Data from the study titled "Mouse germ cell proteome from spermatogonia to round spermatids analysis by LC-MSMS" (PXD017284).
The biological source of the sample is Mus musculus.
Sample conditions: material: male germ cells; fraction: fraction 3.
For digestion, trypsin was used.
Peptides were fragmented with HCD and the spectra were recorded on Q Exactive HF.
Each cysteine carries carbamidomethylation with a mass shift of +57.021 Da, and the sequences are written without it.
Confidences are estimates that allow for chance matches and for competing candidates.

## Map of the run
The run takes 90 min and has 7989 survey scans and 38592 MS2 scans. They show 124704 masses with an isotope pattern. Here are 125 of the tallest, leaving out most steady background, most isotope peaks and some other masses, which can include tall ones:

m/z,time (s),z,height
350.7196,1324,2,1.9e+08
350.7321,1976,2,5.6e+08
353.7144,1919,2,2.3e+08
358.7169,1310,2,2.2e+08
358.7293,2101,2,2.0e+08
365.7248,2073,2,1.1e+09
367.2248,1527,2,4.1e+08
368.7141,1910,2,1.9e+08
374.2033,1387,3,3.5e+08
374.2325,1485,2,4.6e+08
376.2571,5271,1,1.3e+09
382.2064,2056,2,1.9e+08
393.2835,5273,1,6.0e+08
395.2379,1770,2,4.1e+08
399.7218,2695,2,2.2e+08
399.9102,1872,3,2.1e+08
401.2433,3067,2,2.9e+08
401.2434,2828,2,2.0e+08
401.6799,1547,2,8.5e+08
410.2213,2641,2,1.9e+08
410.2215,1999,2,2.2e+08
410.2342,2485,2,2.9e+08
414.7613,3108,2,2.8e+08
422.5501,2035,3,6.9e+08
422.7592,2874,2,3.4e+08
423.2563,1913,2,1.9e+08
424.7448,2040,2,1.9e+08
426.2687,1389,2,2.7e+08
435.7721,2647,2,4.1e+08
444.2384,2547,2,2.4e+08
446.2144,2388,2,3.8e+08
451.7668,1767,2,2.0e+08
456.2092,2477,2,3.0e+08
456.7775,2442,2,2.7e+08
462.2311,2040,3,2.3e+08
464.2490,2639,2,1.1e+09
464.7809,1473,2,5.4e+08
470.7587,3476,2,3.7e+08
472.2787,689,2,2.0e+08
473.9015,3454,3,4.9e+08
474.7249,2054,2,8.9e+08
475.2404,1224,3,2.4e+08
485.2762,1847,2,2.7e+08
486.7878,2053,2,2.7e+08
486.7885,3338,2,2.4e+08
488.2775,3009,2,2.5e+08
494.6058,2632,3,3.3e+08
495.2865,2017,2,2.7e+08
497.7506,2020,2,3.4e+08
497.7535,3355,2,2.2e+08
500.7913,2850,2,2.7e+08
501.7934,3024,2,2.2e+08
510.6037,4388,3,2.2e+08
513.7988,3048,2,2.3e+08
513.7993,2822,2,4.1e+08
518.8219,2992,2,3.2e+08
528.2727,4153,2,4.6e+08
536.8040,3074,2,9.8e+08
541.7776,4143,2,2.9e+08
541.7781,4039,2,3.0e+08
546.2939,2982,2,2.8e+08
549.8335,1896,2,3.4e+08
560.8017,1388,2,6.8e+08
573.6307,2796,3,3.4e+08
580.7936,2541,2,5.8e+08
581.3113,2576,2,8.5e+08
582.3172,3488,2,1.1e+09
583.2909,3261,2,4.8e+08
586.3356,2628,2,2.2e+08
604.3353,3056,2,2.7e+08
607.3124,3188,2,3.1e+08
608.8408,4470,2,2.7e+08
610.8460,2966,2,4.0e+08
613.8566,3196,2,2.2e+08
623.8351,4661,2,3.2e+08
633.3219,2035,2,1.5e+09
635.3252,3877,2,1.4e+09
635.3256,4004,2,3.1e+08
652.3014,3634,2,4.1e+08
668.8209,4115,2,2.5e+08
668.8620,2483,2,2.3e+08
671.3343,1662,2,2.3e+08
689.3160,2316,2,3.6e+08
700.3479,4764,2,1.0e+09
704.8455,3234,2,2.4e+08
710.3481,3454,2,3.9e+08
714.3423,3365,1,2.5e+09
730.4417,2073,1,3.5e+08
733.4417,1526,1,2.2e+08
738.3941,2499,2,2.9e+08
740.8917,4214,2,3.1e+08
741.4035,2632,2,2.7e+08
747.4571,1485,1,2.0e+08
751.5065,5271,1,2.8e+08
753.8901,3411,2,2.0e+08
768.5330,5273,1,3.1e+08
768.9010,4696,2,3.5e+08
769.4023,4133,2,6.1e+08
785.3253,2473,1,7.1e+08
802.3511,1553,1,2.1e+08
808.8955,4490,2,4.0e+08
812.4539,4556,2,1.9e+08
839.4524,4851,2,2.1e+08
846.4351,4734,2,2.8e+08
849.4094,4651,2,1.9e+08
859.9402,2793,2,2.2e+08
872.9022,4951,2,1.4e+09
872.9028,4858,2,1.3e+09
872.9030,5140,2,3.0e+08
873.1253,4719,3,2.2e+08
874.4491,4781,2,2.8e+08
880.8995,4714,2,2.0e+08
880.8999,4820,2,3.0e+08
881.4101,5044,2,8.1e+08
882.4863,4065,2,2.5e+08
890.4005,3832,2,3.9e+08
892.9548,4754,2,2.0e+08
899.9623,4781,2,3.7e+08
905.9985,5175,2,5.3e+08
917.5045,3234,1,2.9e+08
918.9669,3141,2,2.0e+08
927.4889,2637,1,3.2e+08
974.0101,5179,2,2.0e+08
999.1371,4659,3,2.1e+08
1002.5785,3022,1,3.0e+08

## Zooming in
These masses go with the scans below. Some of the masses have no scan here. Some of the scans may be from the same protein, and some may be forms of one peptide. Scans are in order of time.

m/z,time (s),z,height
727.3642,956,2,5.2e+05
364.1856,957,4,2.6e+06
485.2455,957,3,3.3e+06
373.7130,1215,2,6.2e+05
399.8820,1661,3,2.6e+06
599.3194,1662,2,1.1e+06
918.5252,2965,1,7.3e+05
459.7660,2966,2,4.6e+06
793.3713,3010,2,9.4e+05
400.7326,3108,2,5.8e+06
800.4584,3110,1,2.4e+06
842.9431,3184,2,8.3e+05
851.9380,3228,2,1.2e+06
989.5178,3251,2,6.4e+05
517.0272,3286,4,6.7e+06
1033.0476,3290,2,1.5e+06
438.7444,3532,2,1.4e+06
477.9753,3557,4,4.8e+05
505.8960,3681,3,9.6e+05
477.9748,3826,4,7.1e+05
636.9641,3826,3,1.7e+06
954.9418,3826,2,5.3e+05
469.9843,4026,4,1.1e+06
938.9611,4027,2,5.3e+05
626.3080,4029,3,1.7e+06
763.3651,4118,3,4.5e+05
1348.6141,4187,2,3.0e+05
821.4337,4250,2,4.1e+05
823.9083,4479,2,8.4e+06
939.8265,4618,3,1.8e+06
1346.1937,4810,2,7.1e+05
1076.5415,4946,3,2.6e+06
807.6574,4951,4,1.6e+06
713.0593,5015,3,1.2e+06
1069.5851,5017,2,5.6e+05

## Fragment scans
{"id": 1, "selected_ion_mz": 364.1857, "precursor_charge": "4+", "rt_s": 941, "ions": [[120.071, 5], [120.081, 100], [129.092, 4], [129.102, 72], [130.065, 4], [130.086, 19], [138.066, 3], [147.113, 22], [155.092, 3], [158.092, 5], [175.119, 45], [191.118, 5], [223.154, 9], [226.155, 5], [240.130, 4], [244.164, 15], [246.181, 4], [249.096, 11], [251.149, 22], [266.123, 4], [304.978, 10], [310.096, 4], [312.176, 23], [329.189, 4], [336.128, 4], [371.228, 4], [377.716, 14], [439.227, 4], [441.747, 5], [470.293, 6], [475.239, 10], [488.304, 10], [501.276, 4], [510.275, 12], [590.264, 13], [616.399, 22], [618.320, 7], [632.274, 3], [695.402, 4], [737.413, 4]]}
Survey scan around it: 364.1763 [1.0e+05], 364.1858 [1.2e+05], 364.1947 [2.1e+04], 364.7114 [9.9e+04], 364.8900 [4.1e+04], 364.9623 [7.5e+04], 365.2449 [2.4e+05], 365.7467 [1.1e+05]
Top candidate: AFSEHQPRPTQR (prob. 99%)
From: Aprataxin and PNK-like factor (Aplf, Q9D842)
Peak labels: 120.081 -> immonium F, 175.119 -> y_1, 377.716 -> y_6 2+, 510.275 -> y_8 2+, 618.320 -> y_10 2+, 191.118 -> a_2, 441.747 -> y_7 2+, 158.092 -> y_1-NH3, 329.189 -> y_5 2+, 501.276 -> y_4, 737.413 -> y_6-NH3

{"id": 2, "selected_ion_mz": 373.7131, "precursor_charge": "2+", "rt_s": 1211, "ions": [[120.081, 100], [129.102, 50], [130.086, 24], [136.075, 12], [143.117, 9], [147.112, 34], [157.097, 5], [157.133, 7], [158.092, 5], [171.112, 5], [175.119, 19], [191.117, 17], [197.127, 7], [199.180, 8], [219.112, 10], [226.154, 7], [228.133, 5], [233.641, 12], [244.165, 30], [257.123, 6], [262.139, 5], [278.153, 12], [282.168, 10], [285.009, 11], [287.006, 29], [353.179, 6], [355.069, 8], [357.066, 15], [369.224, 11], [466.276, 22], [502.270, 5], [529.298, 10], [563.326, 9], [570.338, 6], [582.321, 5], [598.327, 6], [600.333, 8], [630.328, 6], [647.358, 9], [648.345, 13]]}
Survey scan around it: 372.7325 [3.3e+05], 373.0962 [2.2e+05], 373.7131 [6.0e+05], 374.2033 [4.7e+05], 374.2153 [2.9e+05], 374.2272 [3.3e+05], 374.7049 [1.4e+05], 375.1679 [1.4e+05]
Top candidate: VAQGIMK (prob. 95%)
From: Kelch repeat and BTB domain-containing protein 4 (Kbtbd4, Q8R179)
Peak labels: 129.102 -> y_1-H2O, 147.112 -> y_1, 130.086 -> y_1-NH3, 278.153 -> y_2, 143.117 -> a_2, 647.358 -> y_6, 630.328 -> y_6-NH3, 171.112 -> b_2

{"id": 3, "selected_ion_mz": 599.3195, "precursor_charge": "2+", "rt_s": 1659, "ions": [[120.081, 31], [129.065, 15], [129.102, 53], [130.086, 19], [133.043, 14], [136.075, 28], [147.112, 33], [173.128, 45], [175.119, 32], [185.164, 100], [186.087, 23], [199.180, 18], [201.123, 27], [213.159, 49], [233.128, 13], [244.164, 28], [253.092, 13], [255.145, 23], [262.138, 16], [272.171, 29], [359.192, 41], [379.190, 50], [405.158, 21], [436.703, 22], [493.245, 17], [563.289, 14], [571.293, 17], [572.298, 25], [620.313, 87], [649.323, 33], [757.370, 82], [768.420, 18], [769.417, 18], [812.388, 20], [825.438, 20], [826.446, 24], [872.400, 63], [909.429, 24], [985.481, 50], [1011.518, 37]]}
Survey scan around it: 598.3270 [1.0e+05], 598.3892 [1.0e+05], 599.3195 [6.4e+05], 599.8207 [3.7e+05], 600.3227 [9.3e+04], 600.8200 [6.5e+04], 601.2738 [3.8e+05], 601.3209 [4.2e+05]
Top candidate: VIIN[Deamidated]HGYQPR (prob. 99%)
From: Probable threonine protease PRSS50 (Prss50, Q8BLH5)
Peak labels: 185.164 -> a_2, 620.313 -> y_5, 757.370 -> y_6, 872.400 -> y_7, 379.190 -> y_6 2+, 985.481 -> y_8, 213.159 -> b_2, 175.119 -> y_1, 272.171 -> y_2, 136.075 -> immonium Y, 255.145 -> y_2-NH3, 436.703 -> y_7 2+, 493.245 -> y_8 2+, 563.289 -> y_4, 253.092 -> N[Deamidated]H internal

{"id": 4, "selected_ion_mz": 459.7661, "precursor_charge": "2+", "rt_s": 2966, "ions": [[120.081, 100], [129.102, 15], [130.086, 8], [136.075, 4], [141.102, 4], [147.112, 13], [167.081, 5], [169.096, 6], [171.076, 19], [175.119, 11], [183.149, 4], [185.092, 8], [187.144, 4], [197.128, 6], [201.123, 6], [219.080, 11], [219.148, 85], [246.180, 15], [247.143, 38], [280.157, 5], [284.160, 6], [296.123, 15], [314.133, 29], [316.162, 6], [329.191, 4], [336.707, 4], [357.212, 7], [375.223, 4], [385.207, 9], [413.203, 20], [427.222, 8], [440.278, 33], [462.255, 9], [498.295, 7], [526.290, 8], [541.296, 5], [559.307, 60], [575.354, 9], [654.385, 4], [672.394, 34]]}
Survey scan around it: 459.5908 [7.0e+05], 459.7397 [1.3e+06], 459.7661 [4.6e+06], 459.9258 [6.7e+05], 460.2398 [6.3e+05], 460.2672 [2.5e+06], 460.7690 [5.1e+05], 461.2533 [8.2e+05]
Top candidate: FVIPSEVK (prob. 99%)
From: Bridge-like lipid transfer protein family member 3B (Bltp3b, A2RSJ4)
Peak labels: 120.081 -> immonium F, 219.148 -> a_2, 559.307 -> y_5, 247.143 -> b_2, 672.394 -> y_6, 314.133 -> PSE internal, 413.203 -> PSEV internal, 296.123 -> PSE-H2O internal, 246.180 -> y_2, 129.102 -> y_1-H2O, 147.112 -> y_1, 462.255 -> y_4, 130.086 -> y_1-NH3, 185.092 -> PS internal, 357.212 -> y_3-H2O, 280.157 -> y_5 2+, 167.081 -> PS-H2O internal, 541.296 -> y_5-H2O, 375.223 -> y_3, 654.385 -> y_6-H2O

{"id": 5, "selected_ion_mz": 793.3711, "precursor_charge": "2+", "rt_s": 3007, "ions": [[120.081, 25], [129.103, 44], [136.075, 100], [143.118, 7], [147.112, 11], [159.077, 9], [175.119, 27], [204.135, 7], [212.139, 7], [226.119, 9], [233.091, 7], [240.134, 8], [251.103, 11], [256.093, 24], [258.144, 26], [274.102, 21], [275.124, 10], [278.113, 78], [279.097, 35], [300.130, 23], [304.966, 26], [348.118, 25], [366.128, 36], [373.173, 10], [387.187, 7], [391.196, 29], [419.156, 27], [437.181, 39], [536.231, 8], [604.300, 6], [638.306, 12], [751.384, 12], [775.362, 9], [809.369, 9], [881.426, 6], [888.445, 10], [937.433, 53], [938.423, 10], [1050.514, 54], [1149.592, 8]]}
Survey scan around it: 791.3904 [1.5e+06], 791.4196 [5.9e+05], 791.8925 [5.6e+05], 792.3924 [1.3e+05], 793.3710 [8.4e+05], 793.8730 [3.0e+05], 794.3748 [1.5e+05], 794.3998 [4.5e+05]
Top candidate: YDSAVLGAMQLHHGS (prob. 99%)
From: Ankyrin repeat domain-containing protein 10 (Ankrd10, Q99LW0)
Peak labels: 136.075 -> immonium Y, 1050.514 -> y_10, 937.433 -> y_9, 437.181 -> y_4, 366.128 -> b_3, 279.097 -> b_2, 419.156 -> b_4-H2O, 258.144 -> SAV internal, 348.118 -> b_3-H2O, 256.093 -> DSA-H2O internal, 300.130 -> y_3, 274.102 -> DSA internal, 251.103 -> a_2, 373.173 -> DSAV internal, 275.124 -> HH internal, 159.077 -> SA internal, 809.369 -> y_7, 240.134 -> SAV-H2O internal, 1149.592 -> y_11, 536.231 -> b_5

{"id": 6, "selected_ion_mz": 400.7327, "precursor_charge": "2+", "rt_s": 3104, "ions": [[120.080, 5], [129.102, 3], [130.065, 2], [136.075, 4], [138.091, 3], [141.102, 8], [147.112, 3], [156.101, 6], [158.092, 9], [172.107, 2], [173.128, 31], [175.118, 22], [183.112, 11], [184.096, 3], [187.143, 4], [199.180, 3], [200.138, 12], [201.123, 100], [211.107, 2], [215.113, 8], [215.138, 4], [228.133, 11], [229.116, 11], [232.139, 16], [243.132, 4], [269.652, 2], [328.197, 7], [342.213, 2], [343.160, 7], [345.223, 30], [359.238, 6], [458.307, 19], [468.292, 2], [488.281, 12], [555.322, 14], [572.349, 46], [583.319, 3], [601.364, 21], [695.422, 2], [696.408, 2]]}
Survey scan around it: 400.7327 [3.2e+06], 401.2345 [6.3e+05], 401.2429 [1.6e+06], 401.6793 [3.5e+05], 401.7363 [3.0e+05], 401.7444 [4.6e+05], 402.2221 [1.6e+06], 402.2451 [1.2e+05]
Top candidate: DLNILGR (prob. 85%)
From: CTD small phosphatase-like protein 2 (Ctdspl2, Q8BG15)
Peak labels: 201.123 -> a_2, 572.349 -> y_5, 345.223 -> y_3, 175.118 -> y_1, 458.307 -> y_4, 232.139 -> y_2, 555.322 -> y_5-NH3, 200.138 -> LN-CO internal, 229.116 -> b_2, 228.133 -> LN internal, 158.092 -> y_1-NH3, 215.113 -> y_2-NH3, 343.160 -> b_3, 328.197 -> y_3-NH3, 211.107 -> b_2-H2O

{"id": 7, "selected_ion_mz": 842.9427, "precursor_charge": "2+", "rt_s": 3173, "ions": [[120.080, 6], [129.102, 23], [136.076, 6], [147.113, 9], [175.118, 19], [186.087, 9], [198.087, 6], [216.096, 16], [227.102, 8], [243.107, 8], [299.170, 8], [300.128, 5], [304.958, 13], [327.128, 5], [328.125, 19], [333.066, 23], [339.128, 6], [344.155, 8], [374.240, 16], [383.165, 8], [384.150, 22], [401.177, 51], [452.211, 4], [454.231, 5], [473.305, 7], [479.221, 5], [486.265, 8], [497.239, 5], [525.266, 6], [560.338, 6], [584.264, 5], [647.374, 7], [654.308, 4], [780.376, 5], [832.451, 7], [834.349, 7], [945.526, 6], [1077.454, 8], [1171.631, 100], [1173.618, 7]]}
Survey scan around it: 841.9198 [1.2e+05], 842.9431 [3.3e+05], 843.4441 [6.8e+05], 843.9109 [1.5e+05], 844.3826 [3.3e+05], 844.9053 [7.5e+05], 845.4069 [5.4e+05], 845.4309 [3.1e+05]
Top candidate: TNQGIPELNASSVGVAK (prob. 99%)
From: Phosphorylase b kinase regulatory subunit alpha, liver isoform (Phka2, Q8BWJ3)
Peak labels: 1171.631 -> y_12, 401.177 -> b_4, 129.102 -> y_1-H2O, 384.150 -> b_4-NH3, 216.096 -> b_2, 374.240 -> y_4, 186.087 -> QG internal, 147.113 -> y_1, 243.107 -> NQ internal, 383.165 -> b_4-H2O, 227.102 -> PE internal, 344.155 -> b_3, 299.170 -> QGI internal, 832.451 -> y_9, 473.305 -> y_5, 647.374 -> y_7, 560.338 -> y_6, 198.087 -> b_2-H2O, 945.526 -> y_10, 525.266 -> PELNA internal, 300.128 -> NQG internal, 497.239 -> b_5-NH3, 454.231 -> PELN internal, 327.128 -> b_3-NH3

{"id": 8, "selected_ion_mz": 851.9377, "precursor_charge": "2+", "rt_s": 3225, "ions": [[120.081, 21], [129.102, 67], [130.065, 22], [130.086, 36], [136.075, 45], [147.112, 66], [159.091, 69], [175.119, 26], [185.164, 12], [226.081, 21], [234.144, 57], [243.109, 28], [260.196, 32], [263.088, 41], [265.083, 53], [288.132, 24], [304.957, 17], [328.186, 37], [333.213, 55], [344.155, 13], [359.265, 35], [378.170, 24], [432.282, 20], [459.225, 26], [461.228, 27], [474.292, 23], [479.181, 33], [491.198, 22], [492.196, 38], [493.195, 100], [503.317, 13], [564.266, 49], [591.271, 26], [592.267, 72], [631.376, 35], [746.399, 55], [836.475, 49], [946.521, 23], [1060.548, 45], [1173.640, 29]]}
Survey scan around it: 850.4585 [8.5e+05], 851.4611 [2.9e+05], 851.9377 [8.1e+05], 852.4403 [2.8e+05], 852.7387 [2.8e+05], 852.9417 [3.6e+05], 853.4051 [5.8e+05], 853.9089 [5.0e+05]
Top candidate: WTNQLNSLN[Deamidated]QAVVSK (prob. 99%)
From: COP9 signalosome complex subunit 2 (Cops2, P61202)
Peak labels: 159.091 -> immonium W, 129.102 -> y_1-H2O, 147.112 -> y_1, 234.144 -> y_2, 333.213 -> y_3, 746.399 -> y_7, 1060.548 -> y_10, 130.086 -> y_1-NH3, 631.376 -> y_6, 1173.640 -> y_11, 288.132 -> b_2, 946.521 -> y_9, 432.282 -> y_4, 344.155 -> TNQ internal, 503.317 -> y_5

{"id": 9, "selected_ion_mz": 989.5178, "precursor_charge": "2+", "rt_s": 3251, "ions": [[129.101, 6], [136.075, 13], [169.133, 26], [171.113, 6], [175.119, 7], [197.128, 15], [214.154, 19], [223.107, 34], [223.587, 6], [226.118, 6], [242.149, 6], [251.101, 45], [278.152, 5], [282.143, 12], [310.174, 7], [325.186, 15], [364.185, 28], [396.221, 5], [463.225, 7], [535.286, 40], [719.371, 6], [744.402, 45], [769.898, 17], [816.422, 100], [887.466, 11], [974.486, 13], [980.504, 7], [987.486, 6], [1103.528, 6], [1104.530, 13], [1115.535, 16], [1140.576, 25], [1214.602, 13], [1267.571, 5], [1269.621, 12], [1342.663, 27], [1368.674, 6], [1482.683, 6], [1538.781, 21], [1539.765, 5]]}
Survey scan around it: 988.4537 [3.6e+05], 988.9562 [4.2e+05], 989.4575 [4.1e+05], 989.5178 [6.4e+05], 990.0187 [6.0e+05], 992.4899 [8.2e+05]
Top candidate: QLPTPVGAVQQDPALSSNR (prob. 99%)
From: Casein kinase I isoform gamma-3 (Csnk1g3, Q8C4X2)
Peak labels: 744.402 -> y_7, 1342.663 -> y_13, 1538.781 -> y_15, 214.154 -> a_2, 769.898 -> y_15 2+, 1115.535 -> y_10, 325.186 -> PVGA internal, 1214.602 -> y_11, 980.504 -> p-H2O 2+, 175.119 -> y_1, 463.225 -> y_4, 242.149 -> b_2, 987.486 -> y_9

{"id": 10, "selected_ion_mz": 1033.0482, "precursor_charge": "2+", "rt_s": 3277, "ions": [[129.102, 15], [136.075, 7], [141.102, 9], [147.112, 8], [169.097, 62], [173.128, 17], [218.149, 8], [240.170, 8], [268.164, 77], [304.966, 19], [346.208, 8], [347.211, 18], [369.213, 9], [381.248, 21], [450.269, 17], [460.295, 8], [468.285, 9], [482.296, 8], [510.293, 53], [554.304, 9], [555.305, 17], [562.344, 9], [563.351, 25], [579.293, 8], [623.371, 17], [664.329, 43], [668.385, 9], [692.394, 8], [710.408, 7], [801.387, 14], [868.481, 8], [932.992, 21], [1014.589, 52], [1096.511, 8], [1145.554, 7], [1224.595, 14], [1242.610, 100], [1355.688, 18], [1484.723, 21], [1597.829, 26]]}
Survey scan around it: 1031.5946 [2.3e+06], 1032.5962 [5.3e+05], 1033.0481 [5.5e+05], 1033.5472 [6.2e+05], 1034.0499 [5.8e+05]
Top candidate: SIPAVLEIPSKEHPYDAAK (prob. 99%)
From: V-type proton ATPase subunit F (Atp6v1f, Q9D1K2)
Peak labels: 1242.610 -> y_11, 268.164 -> PAV internal, 169.097 -> PA internal, 510.293 -> PAVLE internal, 664.329 -> y_6, 1597.829 -> y_14, 563.351 -> b_6-H2O, 381.248 -> IPAV internal, 932.992 -> y_17 2+, 1484.723 -> y_13, 1355.688 -> y_12, 450.269 -> b_5-H2O, 173.128 -> a_2, 623.371 -> PAVLEI internal, 129.102 -> y_1-H2O, 1224.595 -> y_11-H2O, 801.387 -> y_7, 468.285 -> b_5, 141.102 -> PA-CO internal, 369.213 -> b_4, 147.112 -> y_1, 692.394 -> b_7-H2O, 218.149 -> y_2, 1145.554 -> y_10, 136.075 -> immonium Y, 710.408 -> b_7

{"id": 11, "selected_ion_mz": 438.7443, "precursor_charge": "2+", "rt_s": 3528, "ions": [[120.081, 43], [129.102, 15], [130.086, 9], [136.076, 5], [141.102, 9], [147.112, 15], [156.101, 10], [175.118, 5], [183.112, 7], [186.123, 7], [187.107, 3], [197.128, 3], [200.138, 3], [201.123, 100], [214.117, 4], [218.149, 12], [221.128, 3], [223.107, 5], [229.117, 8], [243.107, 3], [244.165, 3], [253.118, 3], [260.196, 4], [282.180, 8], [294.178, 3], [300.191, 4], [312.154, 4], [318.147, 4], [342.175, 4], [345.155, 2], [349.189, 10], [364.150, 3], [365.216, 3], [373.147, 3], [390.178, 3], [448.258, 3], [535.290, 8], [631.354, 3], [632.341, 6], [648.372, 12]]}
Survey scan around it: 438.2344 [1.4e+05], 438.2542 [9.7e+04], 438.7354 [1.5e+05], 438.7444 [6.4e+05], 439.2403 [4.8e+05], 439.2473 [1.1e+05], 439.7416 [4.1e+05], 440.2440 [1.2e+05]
Top candidate: DILSVMAK (prob. 99%)
From: Phosphorylase b kinase regulatory subunit alpha, liver isoform (Phka2, Q8BWJ3)
Peak labels: 201.123 -> a_2, 147.112 -> y_1, 129.102 -> y_1-H2O, 648.372 -> y_6, 218.149 -> y_2, 349.189 -> y_3, 130.086 -> y_1-NH3, 229.117 -> b_2, 535.290 -> y_5, 282.180 -> LSV-H2O internal, 300.191 -> LSV internal, 318.147 -> SVM internal, 187.107 -> SV internal, 448.258 -> y_4, 200.138 -> y_2-H2O

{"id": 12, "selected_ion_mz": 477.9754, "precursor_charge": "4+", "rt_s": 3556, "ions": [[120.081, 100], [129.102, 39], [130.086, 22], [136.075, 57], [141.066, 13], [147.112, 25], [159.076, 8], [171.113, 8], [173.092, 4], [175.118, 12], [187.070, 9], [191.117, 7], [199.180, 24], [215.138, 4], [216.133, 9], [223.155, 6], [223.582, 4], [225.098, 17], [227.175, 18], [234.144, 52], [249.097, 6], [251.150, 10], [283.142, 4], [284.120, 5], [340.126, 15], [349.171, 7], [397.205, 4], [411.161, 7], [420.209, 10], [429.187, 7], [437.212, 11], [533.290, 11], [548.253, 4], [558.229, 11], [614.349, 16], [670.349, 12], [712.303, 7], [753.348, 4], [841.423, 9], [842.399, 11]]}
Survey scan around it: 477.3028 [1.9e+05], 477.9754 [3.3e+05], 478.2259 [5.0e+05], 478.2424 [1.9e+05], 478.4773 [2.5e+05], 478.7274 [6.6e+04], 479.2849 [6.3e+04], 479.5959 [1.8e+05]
Top candidate: AN[Deamidated]SHFATAFYQHLADSK (prob. 95%)
From: Antithrombin-III (SERPINC1, P41361, Bos taurus), a common contaminant
Peak labels: 120.081 -> immonium F, 136.075 -> immonium Y, 234.144 -> y_2, 129.102 -> y_1-H2O, 147.112 -> y_1, 130.086 -> y_1-NH3, 225.098 -> SH internal, 340.126 -> N[Deamidated]SH internal, 670.349 -> y_6, 437.212 -> HLAD internal, 558.229 -> b_5, 533.290 -> y_5, 420.209 -> y_4, 251.150 -> HL internal, 216.133 -> y_2-H2O, 187.070 -> b_2, 159.076 -> a_2, 349.171 -> y_3, 411.161 -> b_4, 712.303 -> b_7-H2O, 429.187 -> YQH internal, 223.155 -> HL-CO internal, 173.092 -> AT internal

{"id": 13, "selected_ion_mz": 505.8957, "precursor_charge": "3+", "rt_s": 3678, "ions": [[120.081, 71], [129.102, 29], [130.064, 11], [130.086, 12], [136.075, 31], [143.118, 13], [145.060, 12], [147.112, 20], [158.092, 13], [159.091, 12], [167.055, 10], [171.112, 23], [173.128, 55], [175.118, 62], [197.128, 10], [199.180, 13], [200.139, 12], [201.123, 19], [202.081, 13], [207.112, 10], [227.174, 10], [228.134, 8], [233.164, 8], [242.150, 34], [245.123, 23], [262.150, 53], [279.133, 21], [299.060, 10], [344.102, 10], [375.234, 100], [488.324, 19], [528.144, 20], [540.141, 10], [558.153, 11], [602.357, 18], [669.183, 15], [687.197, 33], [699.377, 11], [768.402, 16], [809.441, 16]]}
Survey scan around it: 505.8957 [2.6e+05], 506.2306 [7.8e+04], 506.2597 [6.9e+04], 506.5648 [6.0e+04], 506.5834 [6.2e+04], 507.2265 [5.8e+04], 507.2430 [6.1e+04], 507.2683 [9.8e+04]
Top candidate: SGGMSNELNNIISR with an aluminium ion in place of three protons (+23.958 Da) (unlocalised) (prob. 90%)
From: ATP-citrate synthase (Acly, Q91V92)
Peak labels: 375.234 -> y_3, 175.118 -> y_1, 173.128 -> IS-CO internal, 262.150 -> y_2, 687.197 -> b_7, 245.123 -> y_2-NH3, 201.123 -> IS internal, 602.357 -> y_5, 669.183 -> b_7-H2O, 158.092 -> y_1-NH3, 202.081 -> b_3, 199.180 -> II-CO internal, 145.060 -> b_2, 200.139 -> LN-CO internal, 699.377 -> y_6-NH3, 227.174 -> II internal, 228.134 -> LN internal

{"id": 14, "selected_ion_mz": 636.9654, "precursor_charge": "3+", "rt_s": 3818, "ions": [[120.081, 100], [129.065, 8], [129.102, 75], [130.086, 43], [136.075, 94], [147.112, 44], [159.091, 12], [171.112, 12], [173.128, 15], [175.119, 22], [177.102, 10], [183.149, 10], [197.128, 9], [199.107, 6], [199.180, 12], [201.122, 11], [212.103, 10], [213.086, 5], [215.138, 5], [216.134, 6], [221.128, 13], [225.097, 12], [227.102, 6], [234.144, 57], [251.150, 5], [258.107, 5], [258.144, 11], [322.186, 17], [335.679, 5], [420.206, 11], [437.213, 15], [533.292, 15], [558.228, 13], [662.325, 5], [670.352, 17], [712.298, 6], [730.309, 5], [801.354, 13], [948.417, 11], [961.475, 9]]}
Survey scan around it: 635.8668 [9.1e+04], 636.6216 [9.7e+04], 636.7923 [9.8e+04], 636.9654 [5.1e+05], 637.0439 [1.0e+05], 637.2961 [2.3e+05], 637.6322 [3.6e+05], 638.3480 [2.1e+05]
The same neutral mass as scan 12, in a different charge state, but 4 min later. The peaks in common include scan 12's b_5, y_1, y_2, y_4, y_5 and y_6.
Top candidate: AN[Deamidated]SHFATAFYQHLADSK (prob. 95%)
From: Antithrombin-III (SERPINC1, P41361, Bos taurus), a common contaminant
Peak labels: 120.081 -> immonium F, 136.075 -> immonium Y, 129.102 -> y_1-H2O, 234.144 -> y_2, 147.112 -> y_1, 130.086 -> y_1-NH3, 670.352 -> y_6, 322.186 -> HLA internal, 437.213 -> HLAD internal, 533.292 -> y_5, 801.354 -> b_8, 558.228 -> b_5, 225.097 -> SH internal, 420.206 -> y_4, 948.417 -> b_9, 258.144 -> y_5-H2O 2+, 961.475 -> y_8, 712.298 -> b_7-H2O, 216.134 -> y_2-H2O, 335.679 -> y_6 2+, 251.150 -> HL internal, 730.309 -> b_7

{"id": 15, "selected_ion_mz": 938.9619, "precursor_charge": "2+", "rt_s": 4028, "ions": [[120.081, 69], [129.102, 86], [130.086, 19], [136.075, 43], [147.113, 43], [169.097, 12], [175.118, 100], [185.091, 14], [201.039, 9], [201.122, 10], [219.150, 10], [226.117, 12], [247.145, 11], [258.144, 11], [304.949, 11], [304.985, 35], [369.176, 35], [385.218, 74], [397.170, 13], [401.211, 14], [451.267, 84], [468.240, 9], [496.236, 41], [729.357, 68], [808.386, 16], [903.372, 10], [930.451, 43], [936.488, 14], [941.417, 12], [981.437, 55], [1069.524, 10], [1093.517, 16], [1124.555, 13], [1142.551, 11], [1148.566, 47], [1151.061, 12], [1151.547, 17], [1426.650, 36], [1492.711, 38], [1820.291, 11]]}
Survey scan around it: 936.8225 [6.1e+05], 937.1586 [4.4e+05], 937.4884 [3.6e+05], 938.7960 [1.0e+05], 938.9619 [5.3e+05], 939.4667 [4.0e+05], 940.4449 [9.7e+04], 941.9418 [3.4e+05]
Top candidate: RLDFFEKPDYDYLR (prob. 90%)
From: Casein kinase I isoform gamma-3 (Csnk1g3, Q8C4X2) (or a close relative)
Peak labels: 175.118 -> y_1, 451.267 -> y_3, 385.218 -> b_3, 120.081 -> immonium F, 729.357 -> y_5, 1148.566 -> b_9, 930.451 -> p-NH3 2+, 136.075 -> immonium Y, 1492.711 -> y_11, 1426.650 -> b_11, 808.386 -> b_6, 936.488 -> b_7, 941.417 -> y_7, 258.144 -> EK internal, 1069.524 -> y_8

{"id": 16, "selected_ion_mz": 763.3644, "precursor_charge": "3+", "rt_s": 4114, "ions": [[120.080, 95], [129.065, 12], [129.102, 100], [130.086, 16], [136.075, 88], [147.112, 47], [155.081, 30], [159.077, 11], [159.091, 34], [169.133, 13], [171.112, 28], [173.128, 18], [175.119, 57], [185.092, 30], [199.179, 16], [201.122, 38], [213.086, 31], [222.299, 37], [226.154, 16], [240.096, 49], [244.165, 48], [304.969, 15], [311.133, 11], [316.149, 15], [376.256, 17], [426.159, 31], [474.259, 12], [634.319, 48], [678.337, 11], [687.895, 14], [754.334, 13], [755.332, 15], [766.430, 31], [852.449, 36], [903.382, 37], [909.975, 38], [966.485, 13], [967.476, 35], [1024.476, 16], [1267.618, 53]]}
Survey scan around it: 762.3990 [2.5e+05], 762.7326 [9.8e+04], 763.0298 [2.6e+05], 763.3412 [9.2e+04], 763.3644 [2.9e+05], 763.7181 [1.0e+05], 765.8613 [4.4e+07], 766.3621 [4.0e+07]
Top candidate: QQADYSLDVPGFGTSFSDKPK isolated at M+1 (prob. 60%)
From: Chromodomain-helicase-DNA-binding protein 6 (Chd6, A3KFM7), if the peptide is right
Peak labels: 129.102 -> y_1-H2O, 120.080 -> immonium F, 136.075 -> immonium Y, 1267.618 -> y_12, 240.096 -> b_2-NH3, 634.319 -> y_12 2+, 244.165 -> y_2, 147.112 -> y_1, 201.122 -> SL internal, 903.382 -> b_8-H2O, 426.159 -> b_4-NH3, 155.081 -> PG internal, 173.128 -> SL-CO internal, 130.086 -> y_1-NH3, 226.154 -> y_2-H2O, 316.149 -> SLD internal, 966.485 -> y_9, 159.077 -> GT internal, 311.133 -> b_3-NH3

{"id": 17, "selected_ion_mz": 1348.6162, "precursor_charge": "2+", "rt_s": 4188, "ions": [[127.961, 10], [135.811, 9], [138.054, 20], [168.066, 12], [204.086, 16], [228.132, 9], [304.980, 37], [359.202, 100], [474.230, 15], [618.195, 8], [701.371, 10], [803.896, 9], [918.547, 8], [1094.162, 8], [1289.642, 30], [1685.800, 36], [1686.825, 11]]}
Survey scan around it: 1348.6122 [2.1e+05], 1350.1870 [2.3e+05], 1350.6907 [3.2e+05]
Top candidate: GAVFEGCGMTPNANPSQIYNIDPSR isolated at M+1 (prob. 90%)
From: Serine--tRNA ligase, mitochondrial (Sars2, Q9JJL8)
Peak labels: 359.202 -> y_3, 1685.800 -> y_15, 1289.642 -> y_11, 474.230 -> y_4, 701.371 -> y_6, 228.132 -> b_3

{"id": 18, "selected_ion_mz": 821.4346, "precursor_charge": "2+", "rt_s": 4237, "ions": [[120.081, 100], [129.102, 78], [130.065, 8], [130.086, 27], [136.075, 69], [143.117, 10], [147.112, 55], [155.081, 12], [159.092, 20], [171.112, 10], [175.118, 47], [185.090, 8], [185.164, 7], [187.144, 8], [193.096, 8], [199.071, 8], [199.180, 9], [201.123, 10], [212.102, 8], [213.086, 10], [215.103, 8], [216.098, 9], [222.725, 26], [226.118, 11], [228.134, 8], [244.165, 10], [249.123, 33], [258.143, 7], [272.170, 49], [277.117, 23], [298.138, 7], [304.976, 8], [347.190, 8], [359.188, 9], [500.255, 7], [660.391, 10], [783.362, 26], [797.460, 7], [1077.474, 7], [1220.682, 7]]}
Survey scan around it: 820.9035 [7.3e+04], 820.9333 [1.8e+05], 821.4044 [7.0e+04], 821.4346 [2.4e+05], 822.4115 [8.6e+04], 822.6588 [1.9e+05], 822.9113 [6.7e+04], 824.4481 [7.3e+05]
Top candidate: FESGPGAVVHSLLAEK isolated at M+1 (prob. 85%)
From: Bridge-like lipid transfer protein family member 3B (Bltp3b, A2RSJ4)
Peak labels: 120.081 -> immonium F, 129.102 -> y_1-H2O, 147.112 -> y_1, 249.123 -> a_2, 130.086 -> y_1-NH3, 277.117 -> b_2, 226.118 -> PGA internal, 660.391 -> y_6, 212.102 -> GPG internal, 228.134 -> GAV internal, 347.190 -> y_3, 1220.682 -> y_12, 258.143 -> y_2-H2O

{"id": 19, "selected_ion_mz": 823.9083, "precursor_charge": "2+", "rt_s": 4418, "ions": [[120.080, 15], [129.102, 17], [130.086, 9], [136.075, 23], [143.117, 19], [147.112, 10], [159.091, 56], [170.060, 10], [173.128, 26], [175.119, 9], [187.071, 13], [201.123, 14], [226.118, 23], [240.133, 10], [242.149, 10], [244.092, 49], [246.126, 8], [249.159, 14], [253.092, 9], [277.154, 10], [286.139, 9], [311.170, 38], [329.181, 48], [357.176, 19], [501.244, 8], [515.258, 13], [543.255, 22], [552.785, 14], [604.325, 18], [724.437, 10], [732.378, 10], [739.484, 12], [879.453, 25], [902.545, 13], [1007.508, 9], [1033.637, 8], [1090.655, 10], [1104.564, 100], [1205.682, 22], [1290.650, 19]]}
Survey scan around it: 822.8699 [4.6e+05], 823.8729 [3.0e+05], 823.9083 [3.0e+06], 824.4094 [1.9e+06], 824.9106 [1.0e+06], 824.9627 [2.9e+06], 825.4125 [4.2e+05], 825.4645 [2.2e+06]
Top candidate: AN[Deamidated]GIWPQFQSLQEK (prob. 98%)
From: Probable threonine protease PRSS50 (Prss50, Q8BLH5)
Peak labels: 1104.564 -> y_9, 159.091 -> immonium W, 244.092 -> b_3, 329.181 -> a_4, 173.128 -> SL-CO internal, 879.453 -> y_7, 226.118 -> PQ internal, 543.255 -> b_5, 1290.650 -> y_10, 357.176 -> b_4, 604.325 -> y_5, 129.102 -> y_1-H2O, 120.080 -> immonium F, 552.785 -> y_9 2+, 201.123 -> SL internal, 515.258 -> a_5, 187.071 -> b_2, 147.112 -> y_1, 242.149 -> LQ internal, 130.086 -> y_1-NH3, 1007.508 -> y_8, 286.139 -> N[Deamidated]GI internal, 501.244 -> PQFQ internal

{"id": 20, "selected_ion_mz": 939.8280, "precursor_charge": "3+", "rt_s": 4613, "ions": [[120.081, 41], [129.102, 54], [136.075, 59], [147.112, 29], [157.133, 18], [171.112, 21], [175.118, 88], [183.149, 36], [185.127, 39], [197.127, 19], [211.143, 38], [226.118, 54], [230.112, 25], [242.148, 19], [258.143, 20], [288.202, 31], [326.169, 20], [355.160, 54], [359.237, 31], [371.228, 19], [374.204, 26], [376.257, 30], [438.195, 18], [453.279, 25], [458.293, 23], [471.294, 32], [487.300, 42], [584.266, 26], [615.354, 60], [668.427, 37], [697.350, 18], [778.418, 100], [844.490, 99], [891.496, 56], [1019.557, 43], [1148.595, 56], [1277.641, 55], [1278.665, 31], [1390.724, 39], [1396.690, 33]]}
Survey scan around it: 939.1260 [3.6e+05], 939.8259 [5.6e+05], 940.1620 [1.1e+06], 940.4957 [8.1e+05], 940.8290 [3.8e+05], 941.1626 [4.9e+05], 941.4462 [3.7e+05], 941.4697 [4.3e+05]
Top candidate: KQLTPLYPQETQLEEQLYQQALR (prob. 99%)
From: Serine--tRNA ligase, mitochondrial (Sars2, Q9JJL8)
Peak labels: 778.418 -> y_6, 844.490 -> b_7, 175.118 -> y_1, 615.354 -> y_5, 136.075 -> immonium Y, 891.496 -> y_7, 1148.595 -> y_9, 1277.641 -> y_10, 226.118 -> PQ internal, 355.160 -> PQE internal, 1019.557 -> y_8, 487.300 -> y_4, 120.081 -> b_2-H2O 2+, 185.127 -> AL internal, 1390.724 -> y_11, 211.143 -> PL internal, 183.149 -> PL-CO internal, 471.294 -> b_4, 288.202 -> y_2, 359.237 -> y_3, 584.266 -> PQETQ internal, 374.204 -> PLY internal, 453.279 -> b_4-H2O, 230.112 -> TQ internal, 242.148 -> QL internal, 697.350 -> PQETQL internal, 157.133 -> AL-CO internal

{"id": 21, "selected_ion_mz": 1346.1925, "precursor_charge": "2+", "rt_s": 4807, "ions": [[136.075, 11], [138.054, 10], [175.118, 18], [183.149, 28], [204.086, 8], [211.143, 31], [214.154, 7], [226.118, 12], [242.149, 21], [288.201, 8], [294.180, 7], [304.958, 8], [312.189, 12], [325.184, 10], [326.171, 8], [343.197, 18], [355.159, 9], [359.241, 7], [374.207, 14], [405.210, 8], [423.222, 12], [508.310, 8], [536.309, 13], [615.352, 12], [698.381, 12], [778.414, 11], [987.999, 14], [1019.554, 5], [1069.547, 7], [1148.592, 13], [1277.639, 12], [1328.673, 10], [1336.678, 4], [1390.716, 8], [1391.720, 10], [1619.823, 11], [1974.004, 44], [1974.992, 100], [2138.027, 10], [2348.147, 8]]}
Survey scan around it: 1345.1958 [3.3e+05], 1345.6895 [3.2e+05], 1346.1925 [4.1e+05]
Top candidate: QLTPLYPQETQLEEQLYQQALR isolated at M+2 (prob. 70%); alternatively QLTPLYPQ[Deamidated]ETQLEEQLYQQALR isolated at M+1 (prob. 30%)
A deamidated peptide is hard to tell from a heavier isotope of the unmodified one.
From: Serine--tRNA ligase, mitochondrial (Sars2, Q9JJL8)
Peak labels for the leading candidate: 1974.992 -> y_16 13C, 1974.004 -> y_16, 211.143 -> PL internal, 183.149 -> PL-CO internal, 242.149 -> b_2, 343.197 -> b_3, 175.118 -> y_1, 374.207 -> PLY internal, 1148.592 -> y_9, 536.309 -> b_5-NH3, 698.381 -> b_6-H2O, 1277.639 -> y_10, 423.222 -> b_4-NH3, 615.352 -> y_5, 226.118 -> PQ internal, 312.189 -> LTP internal, 1619.823 -> y_13, 778.414 -> y_6, 136.075 -> immonium Y, 1391.720 -> y_11 13C, 325.184 -> b_3-H2O, 355.159 -> PQE internal, 405.210 -> QLY internal, 326.171 -> b_3-NH3, 288.201 -> y_2, 1390.716 -> y_11, 214.154 -> a_2, 294.180 -> LTP-H2O internal, 359.241 -> y_3, 1019.554 -> y_8, 1336.678 -> p-NH3 2+

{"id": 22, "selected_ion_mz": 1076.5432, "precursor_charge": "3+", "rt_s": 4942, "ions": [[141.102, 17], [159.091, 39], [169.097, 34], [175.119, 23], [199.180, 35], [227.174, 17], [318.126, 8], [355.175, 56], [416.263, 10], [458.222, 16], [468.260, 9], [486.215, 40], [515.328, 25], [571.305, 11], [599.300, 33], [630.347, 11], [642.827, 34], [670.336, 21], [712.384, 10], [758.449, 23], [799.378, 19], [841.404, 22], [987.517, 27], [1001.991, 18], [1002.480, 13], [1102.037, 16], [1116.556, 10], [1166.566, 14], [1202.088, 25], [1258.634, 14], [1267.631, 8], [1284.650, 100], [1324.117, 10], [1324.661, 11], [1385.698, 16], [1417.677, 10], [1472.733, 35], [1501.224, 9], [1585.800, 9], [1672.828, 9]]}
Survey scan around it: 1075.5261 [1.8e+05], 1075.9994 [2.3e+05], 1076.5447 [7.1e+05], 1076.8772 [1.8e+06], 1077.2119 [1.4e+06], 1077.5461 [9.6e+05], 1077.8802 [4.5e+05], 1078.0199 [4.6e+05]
Top candidate: ILPAWMLAESLSDQSLSTPAEGGDKDVIQR (prob. 99%)
From: Aprataxin and PNK-like factor (Aplf, Q9D842)
Peak labels: 1284.650 -> y_12, 355.175 -> PAW internal, 486.215 -> PAWM internal, 159.091 -> immonium W, 1472.733 -> y_14, 199.180 -> a_2, 642.827 -> y_12 2+, 169.097 -> PA internal, 599.300 -> PAWML internal, 987.517 -> y_9, 515.328 -> y_4, 1202.088 -> y_23 2+, 758.449 -> y_6, 175.119 -> y_1, 670.336 -> PAWMLA internal, 1001.991 -> y_19 2+, 141.102 -> PA-CO internal, 227.174 -> b_2, 1102.037 -> y_21 2+, 458.222 -> DKDV internal, 1385.698 -> y_13, 1258.634 -> y_24 2+, 1166.566 -> y_22 2+, 630.347 -> y_5, 712.384 -> b_6, 416.263 -> y_3, 1116.556 -> y_10, 1501.224 -> y_28 2+, 468.260 -> LPAW internal, 1585.800 -> y_15, 1672.828 -> y_16, 318.126 -> WM internal, 1267.631 -> y_12-NH3

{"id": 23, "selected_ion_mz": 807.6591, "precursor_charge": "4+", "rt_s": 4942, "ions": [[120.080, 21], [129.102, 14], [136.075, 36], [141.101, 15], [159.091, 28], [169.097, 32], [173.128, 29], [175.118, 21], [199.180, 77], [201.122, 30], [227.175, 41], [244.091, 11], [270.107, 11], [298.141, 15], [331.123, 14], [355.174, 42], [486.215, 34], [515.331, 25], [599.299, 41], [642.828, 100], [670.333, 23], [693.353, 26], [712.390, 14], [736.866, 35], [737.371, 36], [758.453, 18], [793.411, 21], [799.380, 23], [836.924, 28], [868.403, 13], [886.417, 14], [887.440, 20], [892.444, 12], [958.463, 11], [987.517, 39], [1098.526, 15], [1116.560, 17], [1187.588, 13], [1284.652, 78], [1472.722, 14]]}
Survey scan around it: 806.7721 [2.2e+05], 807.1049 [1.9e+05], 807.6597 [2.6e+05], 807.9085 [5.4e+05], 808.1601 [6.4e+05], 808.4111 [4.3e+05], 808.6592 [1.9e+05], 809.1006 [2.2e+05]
Same neutral mass as scan 22, at another charge and at about the same time. Shared peaks include that scan's y_1, y_4, y_6, y_9, y_10, y_12, y_12 2+ and y_14.
Top candidate: ILPAWMLAESLSDQSLSTPAEGGDKDVIQR (prob. 90%)
From: Aprataxin and PNK-like factor (Aplf, Q9D842)
Peak labels: 642.828 -> y_12 2+, 1284.652 -> y_12, 199.180 -> a_2, 355.174 -> PAW internal, 227.175 -> b_2, 599.299 -> PAWML internal, 987.517 -> y_9, 737.371 -> y_14 2+ 13C, 736.866 -> y_14 2+, 486.215 -> PAWM internal, 169.097 -> PA internal, 201.122 -> SL internal, 173.128 -> SL-CO internal, 159.091 -> immonium W, 836.924 -> y_16 2+, 693.353 -> y_13 2+, 515.331 -> y_4, 670.333 -> PAWMLA internal, 175.118 -> y_1, 793.411 -> y_15 2+, 758.453 -> y_6, 1116.560 -> y_10, 141.101 -> PA-CO internal, 298.141 -> PAE internal, 1472.722 -> y_14, 331.123 -> SDQ internal, 712.390 -> b_6, 1187.588 -> y_11, 892.444 -> y_17-NH3 2+, 958.463 -> y_18 2+, 244.091 -> DQ internal

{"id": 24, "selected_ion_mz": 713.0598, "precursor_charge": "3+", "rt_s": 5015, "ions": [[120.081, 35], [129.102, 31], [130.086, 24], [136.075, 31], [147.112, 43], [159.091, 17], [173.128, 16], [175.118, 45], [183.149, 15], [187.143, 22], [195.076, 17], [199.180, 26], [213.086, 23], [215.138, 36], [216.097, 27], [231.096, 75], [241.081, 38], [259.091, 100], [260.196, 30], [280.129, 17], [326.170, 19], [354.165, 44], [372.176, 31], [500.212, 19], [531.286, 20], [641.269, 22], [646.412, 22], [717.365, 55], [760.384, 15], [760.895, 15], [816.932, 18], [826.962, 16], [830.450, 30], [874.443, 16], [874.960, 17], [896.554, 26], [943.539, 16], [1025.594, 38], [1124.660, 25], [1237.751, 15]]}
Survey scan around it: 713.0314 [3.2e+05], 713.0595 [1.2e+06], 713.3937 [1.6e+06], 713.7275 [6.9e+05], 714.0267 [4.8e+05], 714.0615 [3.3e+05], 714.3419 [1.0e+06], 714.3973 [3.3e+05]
Top candidate: EELLANTELVEHITTALIK (prob. 99%)
From: Intraflagellar transport protein 172 homolog (Ift172, Q6VH22)
Peak labels: 259.091 -> b_2, 231.096 -> a_2, 354.165 -> b_3-H2O, 147.112 -> y_1, 1025.594 -> y_9, 241.081 -> b_2-H2O, 215.138 -> IT internal, 372.176 -> b_3, 129.102 -> y_1-H2O, 260.196 -> y_2, 216.097 -> NT internal, 896.554 -> y_8, 1124.660 -> y_10, 130.086 -> y_1-NH3, 187.143 -> y_3 2+, 646.412 -> y_6, 826.962 -> y_15 2+, 874.443 -> b_16-NH3 2+, 1237.751 -> y_11

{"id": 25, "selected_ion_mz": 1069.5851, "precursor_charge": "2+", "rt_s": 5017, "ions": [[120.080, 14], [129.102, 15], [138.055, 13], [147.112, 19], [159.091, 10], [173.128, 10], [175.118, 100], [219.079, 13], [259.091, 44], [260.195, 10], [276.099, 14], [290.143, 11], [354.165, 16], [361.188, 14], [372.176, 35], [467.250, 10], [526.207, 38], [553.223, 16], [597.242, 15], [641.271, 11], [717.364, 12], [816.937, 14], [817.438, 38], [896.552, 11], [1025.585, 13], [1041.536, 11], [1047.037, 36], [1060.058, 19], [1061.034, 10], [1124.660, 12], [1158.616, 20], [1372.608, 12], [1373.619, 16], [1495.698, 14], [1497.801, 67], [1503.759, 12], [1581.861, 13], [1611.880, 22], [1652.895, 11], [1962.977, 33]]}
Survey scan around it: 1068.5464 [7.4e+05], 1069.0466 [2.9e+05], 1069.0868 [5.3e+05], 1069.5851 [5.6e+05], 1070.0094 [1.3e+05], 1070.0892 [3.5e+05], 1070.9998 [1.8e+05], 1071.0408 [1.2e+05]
Top candidate: EELLANTELVEHITTALIK isolated at M+1 (prob. 99%)
From: Intraflagellar transport protein 172 homolog (Ift172, Q6VH22)
Peak labels: 259.091 -> b_2, 372.176 -> b_3, 147.112 -> y_1, 354.165 -> b_3-H2O, 129.102 -> y_1-H2O, 1581.861 -> y_14, 1025.585 -> y_9, 1124.660 -> y_10, 1652.895 -> y_15, 896.552 -> y_8, 467.250 -> b_4-H2O, 260.195 -> y_2

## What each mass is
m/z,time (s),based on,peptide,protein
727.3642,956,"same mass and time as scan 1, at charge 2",AFSEHQPRPTQR,Aplf
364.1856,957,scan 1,AFSEHQPRPTQR,Aplf
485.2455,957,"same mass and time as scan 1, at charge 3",AFSEHQPRPTQR,Aplf
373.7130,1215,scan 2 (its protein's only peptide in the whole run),VAQGIMK,Kbtbd4 (rests on one peptide)
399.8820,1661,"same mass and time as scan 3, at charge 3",VIIN[Deamidated]HGYQPR,Prss50
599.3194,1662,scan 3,VIIN[Deamidated]HGYQPR,Prss50
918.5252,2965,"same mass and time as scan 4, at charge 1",FVIPSEVK,Bltp3b
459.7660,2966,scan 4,FVIPSEVK,Bltp3b
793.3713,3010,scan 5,YDSAVLGAMQLHHGS,Ankrd10
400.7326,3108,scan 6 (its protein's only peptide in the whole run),DLNILGR,Ctdspl2 (rests on one peptide)
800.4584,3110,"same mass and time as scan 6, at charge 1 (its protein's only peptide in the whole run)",DLNILGR,Ctdspl2 (rests on one peptide)
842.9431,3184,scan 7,TNQGIPELNASSVGVAK,Phka2
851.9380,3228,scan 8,WTNQLNSLN[Deamidated]QAVVSK,Cops2
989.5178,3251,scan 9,QLPTPVGAVQQDPALSSNR,Csnk1g3
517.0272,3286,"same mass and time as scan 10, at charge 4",SIPAVLEIPSKEHPYDAAK,Atp6v1f
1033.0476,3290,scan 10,SIPAVLEIPSKEHPYDAAK,Atp6v1f
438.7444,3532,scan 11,DILSVMAK,Phka2
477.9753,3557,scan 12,AN[Deamidated]SHFATAFYQHLADSK,"SERPINC1 of Bos taurus, a contaminant"
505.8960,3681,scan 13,"SGGMSNELNNIISR, carrying an aluminium ion in place of three protons (+23.958 Da) at an undetermined site",Acly
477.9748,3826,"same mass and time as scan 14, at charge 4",AN[Deamidated]SHFATAFYQHLADSK,"SERPINC1 of Bos taurus, a contaminant"
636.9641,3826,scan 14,AN[Deamidated]SHFATAFYQHLADSK,"SERPINC1 of Bos taurus, a contaminant"
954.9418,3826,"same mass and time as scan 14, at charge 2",AN[Deamidated]SHFATAFYQHLADSK,"SERPINC1 of Bos taurus, a contaminant"
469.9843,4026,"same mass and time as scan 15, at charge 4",RLDFFEKPDYDYLR,Csnk1g3 (or a close relative)
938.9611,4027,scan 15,RLDFFEKPDYDYLR,Csnk1g3 (or a close relative)
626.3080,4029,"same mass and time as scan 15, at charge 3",RLDFFEKPDYDYLR,Csnk1g3 (or a close relative)
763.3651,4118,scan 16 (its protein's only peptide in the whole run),QQADYSLDVPGFGTSFSDKPK isolated at M+1 (uncertain),"Chd6, if the peptide is right (rests on one peptide)"
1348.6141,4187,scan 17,GAVFEGCGMTPNANPSQIYNIDPSR isolated at M+1,Sars2
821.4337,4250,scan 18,FESGPGAVVHSLLAEK isolated at M+1,Bltp3b
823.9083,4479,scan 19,AN[Deamidated]GIWPQFQSLQEK,Prss50
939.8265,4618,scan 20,KQLTPLYPQETQLEEQLYQQALR,Sars2
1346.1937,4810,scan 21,QLTPLYPQETQLEEQLYQQALR isolated at M+2 (uncertain),Sars2
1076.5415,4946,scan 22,ILPAWMLAESLSDQSLSTPAEGGDKDVIQR,Aplf
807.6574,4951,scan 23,ILPAWMLAESLSDQSLSTPAEGGDKDVIQR,Aplf
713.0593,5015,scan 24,EELLANTELVEHITTALIK,Ift172
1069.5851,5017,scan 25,EELLANTELVEHITTALIK isolated at M+1,Ift172

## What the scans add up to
- Scans 1, 22 and 23: 2 peptides of Aprataxin and PNK-like factor (Aplf, Q9D842). These scans cover residues 171-182 and 185-214 of its 499 residues.
- Scans 3 and 19: 2 peptides of Probable threonine protease PRSS50 (Prss50, Q8BLH5). These scans cover residues 240-249 and 304-317 of its 439 residues.
- Scans 4 and 18: 2 peptides of Bridge-like lipid transfer protein family member 3B (Bltp3b, A2RSJ4). These scans cover residues 582-589 and 1257-1272 of its 1457 residues.
- Scans 7 and 11: 2 peptides of Phosphorylase b kinase regulatory subunit alpha, liver isoform (Phka2, Q8BWJ3). These scans cover residues 190-206 and 698-705 of its 1235 residues.
- Scans 9 and 15: 2 peptides of Casein kinase I isoform gamma-3 (Csnk1g3, Q8C4X2). These scans cover residues 293-306 and 330-348 of its 424 residues. 1 of the peptides could also come from a close relative.
- Scans 17, 20 and 21: 3 peptides of Serine--tRNA ligase, mitochondrial (Sars2, Q9JJL8). These scans cover residues 147-169 and 266-290 of its 518 residues.